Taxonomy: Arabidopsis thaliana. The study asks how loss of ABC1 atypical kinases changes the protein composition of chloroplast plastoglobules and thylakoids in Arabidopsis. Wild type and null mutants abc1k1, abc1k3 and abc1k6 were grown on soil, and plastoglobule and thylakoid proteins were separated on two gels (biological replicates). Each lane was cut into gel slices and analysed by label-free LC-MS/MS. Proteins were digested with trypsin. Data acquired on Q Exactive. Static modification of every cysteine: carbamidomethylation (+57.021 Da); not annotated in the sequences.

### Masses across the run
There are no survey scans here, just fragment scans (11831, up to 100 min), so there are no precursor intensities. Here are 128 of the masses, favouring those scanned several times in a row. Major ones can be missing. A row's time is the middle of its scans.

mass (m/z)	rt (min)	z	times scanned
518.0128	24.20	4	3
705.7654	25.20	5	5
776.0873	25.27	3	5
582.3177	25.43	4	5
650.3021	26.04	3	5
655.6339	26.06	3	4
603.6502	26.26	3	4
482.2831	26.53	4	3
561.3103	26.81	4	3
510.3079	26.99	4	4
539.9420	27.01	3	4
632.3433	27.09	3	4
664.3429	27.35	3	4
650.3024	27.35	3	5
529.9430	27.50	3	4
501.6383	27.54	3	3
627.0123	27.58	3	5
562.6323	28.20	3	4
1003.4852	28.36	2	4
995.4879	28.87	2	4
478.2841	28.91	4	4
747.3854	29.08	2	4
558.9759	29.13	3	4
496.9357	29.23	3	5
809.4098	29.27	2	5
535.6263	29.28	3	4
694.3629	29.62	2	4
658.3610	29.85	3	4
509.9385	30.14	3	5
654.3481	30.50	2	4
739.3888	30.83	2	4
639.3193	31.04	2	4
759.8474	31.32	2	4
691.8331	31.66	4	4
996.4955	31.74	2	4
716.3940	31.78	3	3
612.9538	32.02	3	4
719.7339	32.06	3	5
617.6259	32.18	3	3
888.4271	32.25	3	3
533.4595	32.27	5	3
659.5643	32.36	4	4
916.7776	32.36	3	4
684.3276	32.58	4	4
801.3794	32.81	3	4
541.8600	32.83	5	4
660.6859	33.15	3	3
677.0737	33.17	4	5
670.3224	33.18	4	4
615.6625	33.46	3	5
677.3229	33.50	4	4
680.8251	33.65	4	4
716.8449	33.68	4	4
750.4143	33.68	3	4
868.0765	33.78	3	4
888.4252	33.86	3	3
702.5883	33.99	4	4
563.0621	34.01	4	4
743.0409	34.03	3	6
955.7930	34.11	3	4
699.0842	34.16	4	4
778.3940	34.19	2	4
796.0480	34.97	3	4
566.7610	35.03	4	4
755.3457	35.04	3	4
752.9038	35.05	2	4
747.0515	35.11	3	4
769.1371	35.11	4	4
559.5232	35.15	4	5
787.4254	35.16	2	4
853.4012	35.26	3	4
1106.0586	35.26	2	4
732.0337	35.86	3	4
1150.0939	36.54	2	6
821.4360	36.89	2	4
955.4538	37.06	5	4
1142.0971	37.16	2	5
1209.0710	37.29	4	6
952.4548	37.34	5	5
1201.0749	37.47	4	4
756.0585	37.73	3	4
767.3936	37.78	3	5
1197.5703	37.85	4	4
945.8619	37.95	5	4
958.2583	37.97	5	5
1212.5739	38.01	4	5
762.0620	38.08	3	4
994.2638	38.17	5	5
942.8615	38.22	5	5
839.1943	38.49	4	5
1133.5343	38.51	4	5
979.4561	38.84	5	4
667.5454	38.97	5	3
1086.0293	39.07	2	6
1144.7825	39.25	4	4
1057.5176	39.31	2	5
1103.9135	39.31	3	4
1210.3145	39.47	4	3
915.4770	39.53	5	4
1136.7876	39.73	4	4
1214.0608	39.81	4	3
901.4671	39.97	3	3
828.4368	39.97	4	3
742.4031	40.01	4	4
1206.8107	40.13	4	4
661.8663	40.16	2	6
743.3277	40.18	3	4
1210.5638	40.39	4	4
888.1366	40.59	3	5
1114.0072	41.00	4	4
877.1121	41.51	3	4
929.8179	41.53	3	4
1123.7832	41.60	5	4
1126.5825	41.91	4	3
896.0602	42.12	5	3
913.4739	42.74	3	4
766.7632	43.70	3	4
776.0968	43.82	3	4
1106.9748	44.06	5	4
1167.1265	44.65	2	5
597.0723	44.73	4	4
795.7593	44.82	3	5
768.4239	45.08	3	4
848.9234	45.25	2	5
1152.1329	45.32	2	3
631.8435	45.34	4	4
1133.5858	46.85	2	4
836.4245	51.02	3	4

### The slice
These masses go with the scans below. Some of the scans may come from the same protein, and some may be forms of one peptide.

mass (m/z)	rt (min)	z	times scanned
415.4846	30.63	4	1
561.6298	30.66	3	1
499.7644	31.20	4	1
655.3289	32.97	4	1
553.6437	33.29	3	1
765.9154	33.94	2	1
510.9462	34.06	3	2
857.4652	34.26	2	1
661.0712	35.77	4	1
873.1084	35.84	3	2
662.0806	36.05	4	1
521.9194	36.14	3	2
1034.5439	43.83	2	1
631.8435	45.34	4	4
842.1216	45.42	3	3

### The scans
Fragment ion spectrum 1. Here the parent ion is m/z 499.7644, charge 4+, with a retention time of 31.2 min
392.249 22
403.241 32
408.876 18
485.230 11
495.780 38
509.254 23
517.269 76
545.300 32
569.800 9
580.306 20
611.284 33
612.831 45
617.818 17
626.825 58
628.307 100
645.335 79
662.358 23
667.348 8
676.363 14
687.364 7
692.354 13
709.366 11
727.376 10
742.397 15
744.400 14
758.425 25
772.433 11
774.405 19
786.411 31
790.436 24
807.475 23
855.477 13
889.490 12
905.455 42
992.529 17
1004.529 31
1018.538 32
Identified fragments: {"517.269": "y4", "645.335": "y5 +Q", "744.400": "y6 +V", "1004.529": "y8 +PY", "790.436": "b7", "992.529": "b8 +W[Oxidation]", "545.300": "b9^2 +P", "626.825": "b10^2 +Y", "676.363": "b11^2 +V", "628.307": "y5-17", "727.376": "y6-17", "758.425": "y12-18^2", "772.433": "b7-18", "617.818": "b10-18^2", "667.348": "b11-18^2"}
Top hit: SFIDKKAW[Oxidation]PYVQNDLR
Match confidence: 40%
Also possible: none found

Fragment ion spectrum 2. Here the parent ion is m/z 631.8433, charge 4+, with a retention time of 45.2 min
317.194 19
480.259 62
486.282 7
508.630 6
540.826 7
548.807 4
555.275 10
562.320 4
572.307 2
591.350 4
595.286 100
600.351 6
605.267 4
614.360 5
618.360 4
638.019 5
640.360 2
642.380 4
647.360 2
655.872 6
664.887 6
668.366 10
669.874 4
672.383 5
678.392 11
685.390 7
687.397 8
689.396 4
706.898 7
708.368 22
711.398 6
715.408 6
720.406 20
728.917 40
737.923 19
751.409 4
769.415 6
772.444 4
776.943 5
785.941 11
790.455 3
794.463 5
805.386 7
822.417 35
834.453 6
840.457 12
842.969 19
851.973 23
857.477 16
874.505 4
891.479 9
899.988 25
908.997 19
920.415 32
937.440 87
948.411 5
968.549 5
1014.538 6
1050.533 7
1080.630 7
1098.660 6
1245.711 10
Identified fragments: {"317.194": "y3 +AAR", "480.259": "y4 +Y", "595.286": "y5 +D", "708.368": "y6 +L", "822.417": "y7 +N", "937.440": "y8 +D", "1050.533": "y9 +I", "834.453": "y14^2", "572.307": "b5", "685.390": "b6 +L", "857.477": "b8 +TA", "1098.660": "b10 +KL", "1245.711": "b11 +F", "687.397": "b12^2 +Q", "737.923": "b13^2 +T", "794.463": "b14^2 +I", "851.973": "b15^2 +D", "908.997": "b16^2 +N", "805.386": "y7-17", "920.415": "y8-17", "555.275": "b5-17", "668.366": "b6-17", "769.415": "b7-17", "840.457": "b8-17", "968.549": "b9-17", "540.826": "b10-18^2", "614.360": "b11-18^2", "678.392": "b12-18^2", "728.917": "b13-18^2", "785.941": "b14-17^2", "842.969": "b15-18^2", "899.988": "b16-18^2", "1014.538": "b18-17^2"}
Top hit: QSLKDLTAKLFQTIDNLDYAAR
Match confidence: 99%
Also possible: none found

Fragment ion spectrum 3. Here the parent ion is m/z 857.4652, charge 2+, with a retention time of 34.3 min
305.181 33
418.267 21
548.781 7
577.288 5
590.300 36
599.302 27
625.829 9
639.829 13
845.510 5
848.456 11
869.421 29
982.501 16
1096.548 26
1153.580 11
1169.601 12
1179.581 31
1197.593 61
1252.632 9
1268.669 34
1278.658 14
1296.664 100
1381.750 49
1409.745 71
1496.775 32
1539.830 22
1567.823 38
Identified fragments: {"305.181": "y3 +SAK", "418.267": "y4 +I", "845.510": "y8", "869.421": "b7", "982.501": "b8 +L", "1096.548": "b9 +N", "548.781": "b9^2", "1197.593": "b10 +T", "599.302": "b10^2", "1296.664": "b11 +V", "1409.745": "b12 +I", "1496.775": "b13 +S", "1567.823": "b14 +A", "1179.581": "b10-18", "590.300": "b10-18^2", "1278.658": "b11-18", "639.829": "b11-18^2", "1169.601": "a10", "1268.669": "a11", "1381.750": "a12", "1539.830": "a14", "848.456": "p-18^2"}
Top hit: ASYLRYDLNTVISAK
Match confidence: 99%
Also possible: none found

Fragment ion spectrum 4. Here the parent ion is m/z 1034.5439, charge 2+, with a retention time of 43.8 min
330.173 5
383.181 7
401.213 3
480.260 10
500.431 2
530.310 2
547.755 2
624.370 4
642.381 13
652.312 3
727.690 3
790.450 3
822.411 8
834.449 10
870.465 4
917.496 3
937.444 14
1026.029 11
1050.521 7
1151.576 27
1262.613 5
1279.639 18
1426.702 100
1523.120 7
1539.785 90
Compared with scan 2, the neutral mass is about 456.27 Da lighter. Shared peaks include scan 2's y4, y7, y8, y9 and y14^2. Moved by the same mass: scan 2's b10 to 642.381 (b6 here).
Identified fragments: {"480.260": "y4", "822.411": "y7 +NLD", "937.444": "y8 +D", "1050.521": "y9 +I", "1151.576": "y10 +T", "1279.639": "y11 +Q", "1426.702": "y12 +F", "1539.785": "y13 +L", "834.449": "y14^2 +K", "642.381": "b6", "917.496": "b8 +FQ", "1262.613": "y11-17", "624.370": "b6-18", "1026.029": "p-17^2"}
Top hit: DLTAKLFQTIDNLDYAAR
Match confidence: 99%
Also possible: none found

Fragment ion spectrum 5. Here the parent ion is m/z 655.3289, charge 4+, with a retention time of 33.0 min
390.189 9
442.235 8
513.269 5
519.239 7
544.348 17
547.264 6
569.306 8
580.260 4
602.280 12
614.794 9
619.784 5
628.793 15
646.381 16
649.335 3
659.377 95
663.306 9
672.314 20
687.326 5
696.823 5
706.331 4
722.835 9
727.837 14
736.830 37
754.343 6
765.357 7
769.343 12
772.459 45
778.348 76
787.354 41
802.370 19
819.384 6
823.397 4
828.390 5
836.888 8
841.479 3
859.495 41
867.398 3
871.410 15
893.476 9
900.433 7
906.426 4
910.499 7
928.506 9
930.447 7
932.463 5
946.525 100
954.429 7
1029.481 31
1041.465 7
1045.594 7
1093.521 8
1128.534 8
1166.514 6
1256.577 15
Identified fragments: {"544.348": "y5", "659.377": "y6 +N[Deamidated]", "772.459": "y7 +L", "859.495": "y8 +S", "946.525": "y9 +S", "1045.594": "y10 +V", "649.335": "y17^3", "602.280": "b6", "802.370": "b8 +AE", "930.447": "b9 +K", "1093.521": "b10 +Y", "547.264": "b10^2", "1256.577": "b11 +Y", "628.793": "b11^2", "672.314": "b12^2 +S", "736.830": "b13^2 +E", "787.354": "b14^2 +T", "836.888": "b15^2 +V", "841.479": "y8-18", "928.506": "y9-18", "619.784": "b11-18^2", "663.306": "b12-18^2", "727.837": "b13-18^2", "778.348": "b14-18^2", "828.390": "b15-17^2", "871.410": "b16-18^2", "1029.481": "b19-17^2", "442.235": "internal LN[Deamidated]NV"}
Top hit: SKSSPDAEKYYSETVSSLN[Deamidated]NVLAK
Match confidence: 95%
Also possible: none found

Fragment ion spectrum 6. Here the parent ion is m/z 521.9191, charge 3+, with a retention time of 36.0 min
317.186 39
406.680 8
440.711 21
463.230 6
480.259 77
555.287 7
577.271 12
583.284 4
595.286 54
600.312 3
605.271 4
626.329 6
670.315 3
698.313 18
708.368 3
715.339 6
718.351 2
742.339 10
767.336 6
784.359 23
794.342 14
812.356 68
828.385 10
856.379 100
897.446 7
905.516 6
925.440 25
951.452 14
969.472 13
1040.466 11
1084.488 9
Identified fragments: {"480.259": "y4", "595.286": "y5 +D", "708.368": "y6 +L", "742.339": "b6", "856.379": "b7 +N", "969.472": "b8 +L", "1084.488": "b9 +D", "463.230": "y4-17", "577.271": "y5-18", "951.452": "b8-18", "828.385": "a7"}
Top hit: LFQTIDNLDYAAR and an aluminium ion in place of three protons (+23.958 Da), position not fixed by the fragments
Match confidence: 40%
Also possible: none found

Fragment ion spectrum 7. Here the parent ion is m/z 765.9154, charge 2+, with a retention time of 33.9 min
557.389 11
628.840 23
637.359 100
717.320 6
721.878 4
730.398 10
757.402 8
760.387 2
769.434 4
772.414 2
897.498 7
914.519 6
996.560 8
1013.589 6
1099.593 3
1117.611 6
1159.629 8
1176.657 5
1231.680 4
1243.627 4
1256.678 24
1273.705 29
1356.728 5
Identified fragments: {"557.389": "y4", "914.519": "y7 +QND", "1013.589": "y8 +V", "1176.657": "y9 +Y", "1273.705": "y10 +P", "637.359": "y10^2", "730.398": "y11^2 +W", "1243.627": "b10", "769.434": "y6-17", "897.498": "y7-17", "996.560": "y8-17", "1159.629": "y9-17", "1256.678": "y10-17", "628.840": "y10-17^2", "721.878": "y11-17^2", "757.402": "p-17^2", "717.320": "internal PYVQND"}
Top hit: AWPYVQNDLRLR
Match confidence: 99%
Also possible: none found

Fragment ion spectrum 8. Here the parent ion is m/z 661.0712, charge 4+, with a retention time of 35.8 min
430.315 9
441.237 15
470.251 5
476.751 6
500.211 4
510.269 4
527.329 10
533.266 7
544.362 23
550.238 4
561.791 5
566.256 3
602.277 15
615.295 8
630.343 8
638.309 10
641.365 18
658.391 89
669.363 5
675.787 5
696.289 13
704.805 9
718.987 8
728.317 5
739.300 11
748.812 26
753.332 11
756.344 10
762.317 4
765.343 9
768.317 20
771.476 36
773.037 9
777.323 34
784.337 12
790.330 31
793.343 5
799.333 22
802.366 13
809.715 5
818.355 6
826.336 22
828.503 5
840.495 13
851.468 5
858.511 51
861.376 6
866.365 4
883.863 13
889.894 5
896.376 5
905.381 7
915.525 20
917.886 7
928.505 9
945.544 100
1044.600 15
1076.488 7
Identified fragments: {"658.391": "y6", "771.476": "y7 +L", "858.511": "y8 +S", "945.544": "y9 +S", "1044.600": "y10 +V", "602.277": "b6", "802.366": "b8 +AE", "748.812": "b13^2", "799.333": "b14^2 +T", "566.256": "b15^3 +V", "527.329": "y5-17", "641.365": "y6-17", "840.495": "y8-18", "928.505": "y9-17", "784.337": "b8-18", "1076.488": "b10-17", "790.330": "b14-18^2", "883.863": "b16-17^2"}
Top hit: SKSSPDAEKYYSETVSSLNNVLAK + an aluminium ion in place of three protons (+23.958 Da) (site open)
Match confidence: 40%
Also possible: none found

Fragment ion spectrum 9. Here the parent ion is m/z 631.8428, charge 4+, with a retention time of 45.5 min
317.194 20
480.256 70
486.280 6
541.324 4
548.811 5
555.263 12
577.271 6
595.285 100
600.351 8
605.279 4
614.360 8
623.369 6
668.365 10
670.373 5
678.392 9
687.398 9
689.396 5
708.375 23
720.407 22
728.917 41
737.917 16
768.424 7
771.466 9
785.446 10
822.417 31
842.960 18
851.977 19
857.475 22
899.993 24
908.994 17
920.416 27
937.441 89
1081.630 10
Same precursor as scan 2 and at about the same time. Shared peaks include that scan's b15^2, b16^2, y3, y4, y5, y6, y7 and y8.
Identified fragments: {"317.194": "y3 +AAR", "480.256": "y4 +Y", "595.285": "y5 +D", "708.375": "y6 +L", "822.417": "y7 +N", "937.441": "y8 +D", "857.475": "b8", "623.369": "b11^2 +KLF", "687.398": "b12^2 +Q", "737.917": "b13^2 +T", "851.977": "b15^2 +ID", "908.994": "b16^2 +N", "577.271": "y5-18", "920.416": "y8-17", "668.365": "b6-17", "768.424": "b7-18", "1081.630": "b10-17", "541.324": "b10-17^2", "614.360": "b11-18^2", "678.392": "b12-18^2", "728.917": "b13-18^2", "785.446": "b14-18^2", "842.960": "b15-18^2", "899.993": "b16-18^2"}
Top hit: QSLKDLTAKLFQTIDNLDYAAR
Match confidence: 90%
Also possible: none found

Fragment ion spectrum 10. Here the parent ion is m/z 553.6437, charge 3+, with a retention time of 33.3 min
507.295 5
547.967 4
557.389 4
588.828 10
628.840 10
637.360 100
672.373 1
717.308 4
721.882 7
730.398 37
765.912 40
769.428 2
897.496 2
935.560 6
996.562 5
Compared with scan 7, the neutral mass is about 128.09 Da heavier. Recurring here: that scan's y4, y10^2 and y11^2.
Identified fragments: {"557.389": "y4", "507.295": "y8^2", "588.828": "y9^2 +Y", "637.360": "y10^2 +P", "730.398": "y11^2 +W", "765.912": "y12^2 +A", "769.428": "y6-17", "897.496": "y7-17", "996.562": "y8-17", "628.840": "y10-17^2", "721.882": "y11-17^2", "547.967": "p-17^3"}
Top hit: KAWPYVQNDLRLR
Match confidence: 99%
Also possible: none found

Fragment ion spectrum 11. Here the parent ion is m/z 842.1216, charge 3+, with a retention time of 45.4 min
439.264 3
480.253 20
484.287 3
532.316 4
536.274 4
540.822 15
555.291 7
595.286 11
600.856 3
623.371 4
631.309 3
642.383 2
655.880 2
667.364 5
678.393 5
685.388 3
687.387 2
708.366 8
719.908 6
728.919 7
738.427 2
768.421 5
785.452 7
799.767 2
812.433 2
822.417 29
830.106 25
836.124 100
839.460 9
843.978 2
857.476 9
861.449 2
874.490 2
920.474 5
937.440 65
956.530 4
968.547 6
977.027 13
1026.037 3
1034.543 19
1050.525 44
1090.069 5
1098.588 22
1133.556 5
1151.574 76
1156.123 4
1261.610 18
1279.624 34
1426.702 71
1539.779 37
The same neutral mass as scan 9, at another charge and at about the same time. Recurring here: scan 9's b8, b11^2, b12^2, y4, y5, y6, y7 and y8.
Identified fragments: {"480.253": "y4", "595.286": "y5 +D", "708.366": "y6 +L", "822.417": "y7 +N", "937.440": "y8 +D", "1050.525": "y9 +I", "1151.574": "y10 +T", "1279.624": "y11 +Q", "1426.702": "y12 +F", "1539.779": "y13 +L", "920.474": "y16^2 +TAK", "977.027": "y17^2 +L", "1034.543": "y18^2 +D", "1098.588": "y19^2 +K", "685.388": "b6", "857.476": "b8 +TA", "623.371": "b11^2 +KLF", "687.387": "b12^2 +Q", "1133.556": "y10-18", "1261.610": "y11-18", "631.309": "y11-18^2", "861.449": "y15-17^2", "1026.037": "y18-17^2", "1090.069": "y19-17^2", "439.264": "b4-18", "768.421": "b7-18", "839.460": "b8-18", "968.547": "b9-17", "484.287": "b9-18^2", "540.822": "b10-18^2", "678.393": "b12-18^2", "728.919": "b13-18^2", "785.452": "b14-18^2", "956.530": "b17-18^2", "836.124": "p-18^3"}
Top hit: QSLKDLTAKLFQTIDNLDYAAR
Match confidence: 99%
Also possible: none found

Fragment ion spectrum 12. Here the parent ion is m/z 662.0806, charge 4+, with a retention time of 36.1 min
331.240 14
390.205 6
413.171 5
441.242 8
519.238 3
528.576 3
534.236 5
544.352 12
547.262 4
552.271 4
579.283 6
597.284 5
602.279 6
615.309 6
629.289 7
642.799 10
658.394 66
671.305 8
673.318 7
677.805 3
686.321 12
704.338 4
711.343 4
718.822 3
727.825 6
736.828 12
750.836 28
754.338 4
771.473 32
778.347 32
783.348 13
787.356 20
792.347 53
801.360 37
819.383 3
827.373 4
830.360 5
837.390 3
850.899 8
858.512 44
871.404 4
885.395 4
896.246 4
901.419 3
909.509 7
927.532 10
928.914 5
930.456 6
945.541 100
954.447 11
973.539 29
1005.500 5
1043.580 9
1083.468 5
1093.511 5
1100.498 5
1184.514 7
Compared with scan 5, the neutral mass is about 27.01 Da heavier. The peaks in common include scan 5's b6, b9, b10, b10^2 and y5.
Identified fragments: {"331.240": "y3 +LAK", "544.352": "y5 +NV", "658.394": "y6 +N", "771.473": "y7 +L", "858.512": "y8 +S", "945.541": "y9 +S", "615.309": "y16^3", "390.205": "b4", "602.279": "b6 +PD", "673.318": "b7 +A", "930.456": "b9 +EK", "1093.511": "b10 +Y", "547.262": "b10^2", "686.321": "b12^2 +YS[Formyl]", "750.836": "b13^2 +E", "801.360": "b14^2 +T", "850.899": "b15^2 +V", "927.532": "y9-18", "677.805": "b12-17^2", "792.347": "b14-18^2", "885.395": "b16-18^2", "928.914": "b17-18^2", "413.171": "internal PDAE"}
Top hit: SKSSPDAEKYYS[Formyl]ETVSSLNNVLAK
Match confidence: 70%
Also possible: none found

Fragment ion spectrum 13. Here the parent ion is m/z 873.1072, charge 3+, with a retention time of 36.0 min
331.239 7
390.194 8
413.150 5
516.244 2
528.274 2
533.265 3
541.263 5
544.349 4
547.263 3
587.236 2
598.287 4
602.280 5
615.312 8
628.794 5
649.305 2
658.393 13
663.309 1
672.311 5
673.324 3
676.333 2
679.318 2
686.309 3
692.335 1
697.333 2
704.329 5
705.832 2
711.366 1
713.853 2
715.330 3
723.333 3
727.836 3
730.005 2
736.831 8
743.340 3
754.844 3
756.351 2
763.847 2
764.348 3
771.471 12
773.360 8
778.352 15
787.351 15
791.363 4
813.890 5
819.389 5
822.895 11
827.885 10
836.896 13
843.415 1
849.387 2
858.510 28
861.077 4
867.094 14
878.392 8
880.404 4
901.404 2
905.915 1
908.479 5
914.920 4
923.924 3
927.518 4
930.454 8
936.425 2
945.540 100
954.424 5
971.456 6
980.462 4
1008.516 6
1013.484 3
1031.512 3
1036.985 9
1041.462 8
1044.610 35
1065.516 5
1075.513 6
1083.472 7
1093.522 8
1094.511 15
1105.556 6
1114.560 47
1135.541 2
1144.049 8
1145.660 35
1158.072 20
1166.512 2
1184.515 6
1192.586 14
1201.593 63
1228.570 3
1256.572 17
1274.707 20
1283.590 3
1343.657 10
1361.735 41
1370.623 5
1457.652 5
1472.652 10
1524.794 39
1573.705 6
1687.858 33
Against scan 5, this peptide measures about 0.99 Da lighter. The peaks in common include that scan's b10^2, b11, b11^2, b12^2, b13^2, b14^2, b15^2 and y5. Moved by the same mass: scan 5's y6 to 658.393, y7 to 771.471, y8 to 858.510, y9 to 945.540, y10 to 1044.610.
Identified fragments: {"331.239": "y3 +LAK", "544.349": "y5 +NV", "658.393": "y6 +N", "771.471": "y7 +L", "858.510": "y8 +S", "945.540": "y9 +S", "1044.610": "y10 +V", "1145.660": "y11 +T", "1274.707": "y12 +E", "1361.735": "y13 +S", "1524.794": "y14 +Y", "1687.858": "y15 +Y", "908.479": "y16^2 +K", "1008.516": "y18^2 +AE", "1114.560": "y20^2 +PD", "1158.072": "y21^2 +S", "1201.593": "y22^2 +S", "390.194": "b4", "602.280": "b6 +PD", "673.324": "b7 +A", "930.454": "b9 +EK", "1093.522": "b10 +Y", "547.263": "b10^2", "1256.572": "b11 +Y", "628.794": "b11^2", "672.311": "b12^2 +S", "1472.652": "b13 +E", "736.831": "b13^2", "1573.705": "b14 +T", "787.351": "b14^2", "836.896": "b15^2 +V", "880.404": "b16^2 +S", "923.924": "b17^2 +S", "980.462": "b18^2 +L", "1094.511": "b20^2 +NN", "1144.049": "b21^2 +V", "927.518": "y9-18", "1105.556": "y20-18^2", "1192.586": "y22-18^2", "1075.513": "b10-18", "663.309": "b12-18^2", "727.836": "b13-18^2", "778.352": "b14-18^2", "827.885": "b15-18^2", "914.920": "b17-18^2", "971.456": "b18-18^2", "1135.541": "b21-17^2", "867.094": "p-18^3", "541.263": "internal PDAEK", "704.329": "internal PDAEKY"}
Top hit: SKSSPDAEKYYSETVSSLNNVLAK
Match confidence: 99%
Also possible: none found

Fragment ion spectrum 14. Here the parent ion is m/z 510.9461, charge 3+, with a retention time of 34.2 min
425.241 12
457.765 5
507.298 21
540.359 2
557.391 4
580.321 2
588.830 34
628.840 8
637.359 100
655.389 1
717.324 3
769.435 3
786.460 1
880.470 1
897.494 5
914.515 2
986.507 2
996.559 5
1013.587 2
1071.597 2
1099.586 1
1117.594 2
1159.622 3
Same neutral mass as scan 7, in a different charge state and at about the same time. Recurring here: that scan's y4, y7, y8 and y10^2.
Identified fragments: {"557.391": "y4", "786.460": "y6 +ND", "914.515": "y7 +Q", "457.765": "y7^2", "1013.587": "y8 +V", "507.298": "y8^2", "588.830": "y9^2 +Y", "637.359": "y10^2 +P", "425.241": "y10^3", "540.359": "y4-17", "655.389": "y5-17", "769.435": "y6-17", "897.494": "y7-17", "996.559": "y8-17", "1159.622": "y9-17", "580.321": "y9-17^2", "628.840": "y10-17^2", "717.324": "internal PYVQND"}
Top hit: AWPYVQNDLRLR
Match confidence: 99%
Also possible: none found

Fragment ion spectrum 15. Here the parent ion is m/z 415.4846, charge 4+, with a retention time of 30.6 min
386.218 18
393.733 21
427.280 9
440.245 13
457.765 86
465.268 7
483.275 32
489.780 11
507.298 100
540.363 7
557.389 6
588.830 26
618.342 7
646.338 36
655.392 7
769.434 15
Same neutral mass as scan 10, in a different charge state, but 3 min earlier. Recurring here: that scan's y4, y8^2 and y9^2.
Identified fragments: {"557.389": "y4", "393.733": "y6^2 +ND", "457.765": "y7^2 +Q", "507.298": "y8^2 +V", "588.830": "y9^2 +Y", "386.218": "b3 +KAW", "483.275": "b4 +P", "646.338": "b5 +Y", "427.280": "y3-17", "540.363": "y4-17", "655.392": "y5-17", "769.434": "y6-17", "465.268": "b4-18", "618.342": "a5"}
Top hit: KAWPYVQNDLRLR
Match confidence: 99%
Also possible: none found

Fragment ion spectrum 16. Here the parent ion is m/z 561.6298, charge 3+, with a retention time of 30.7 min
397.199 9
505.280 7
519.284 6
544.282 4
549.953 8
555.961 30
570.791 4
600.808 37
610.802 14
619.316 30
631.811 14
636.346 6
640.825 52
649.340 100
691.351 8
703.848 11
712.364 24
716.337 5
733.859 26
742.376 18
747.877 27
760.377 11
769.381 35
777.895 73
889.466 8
Identified fragments: {"519.284": "y8^2", "600.808": "y9^2 +Y", "649.340": "y10^2 +P", "742.376": "y11^2 +W", "777.895": "y12^2 +A", "397.199": "y6-17^2", "640.825": "y10-17^2", "733.859": "y11-17^2", "769.381": "y12-17^2", "555.961": "p-17^3"}
Top hit: KAWPYVQNDLRLR with an aluminium ion in place of three protons (+23.958 Da) (unlocalised)
Match confidence: 40%
Also possible: none found

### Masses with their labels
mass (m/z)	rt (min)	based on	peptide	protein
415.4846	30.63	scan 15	KAWPYVQNDLRLR	PSBQ2
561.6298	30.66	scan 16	KAWPYVQNDLRLR with an aluminium ion in place of three protons (+23.958 Da); the site is not settled (only a guess)	PSBQ2, if the peptide is right
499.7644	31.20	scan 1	SFIDKKAW[Oxidation]PYVQNDLR (only a guess)	PSBQ2, if the peptide is right
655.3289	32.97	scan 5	SKSSPDAEKYYSETVSSLN[Deamidated]NVLAK	PSBQ2
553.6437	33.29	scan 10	KAWPYVQNDLRLR	PSBQ2
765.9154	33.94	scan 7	AWPYVQNDLRLR	PSBQ2
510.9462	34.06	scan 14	AWPYVQNDLRLR	PSBQ2
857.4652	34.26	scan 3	ASYLRYDLNTVISAK	PSBQ2
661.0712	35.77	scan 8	SKSSPDAEKYYSETVSSLNNVLAK with an aluminium ion in place of three protons (+23.958 Da) (unlocalised) (only a guess)	PSBQ2, if the peptide is right
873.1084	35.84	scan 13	SKSSPDAEKYYSETVSSLNNVLAK	PSBQ2
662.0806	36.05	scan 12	SKSSPDAEKYYS[Formyl]ETVSSLNNVLAK (uncertain)	PSBQ2, if the peptide is right
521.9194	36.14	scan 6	LFQTIDNLDYAAR, carrying an aluminium ion in place of three protons (+23.958 Da) at an undetermined site (only a guess)	PSBQ2, if the peptide is right
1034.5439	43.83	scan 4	DLTAKLFQTIDNLDYAAR	PSBQ2
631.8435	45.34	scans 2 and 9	QSLKDLTAKLFQTIDNLDYAAR	PSBQ2
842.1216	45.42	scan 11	QSLKDLTAKLFQTIDNLDYAAR	PSBQ2

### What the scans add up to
- Scans 2, 3, 4, 5, 7, 9, 10, 11, 13, 14 and 15: 6 peptides of Oxygen-evolving enhancer protein 3-2, chloroplastic (PSBQ2, Q41932). These scans cover residues 150-177 and 183-228 of its 230 residues. Scans 1, 6, 8, 12 and 16 may belong here too.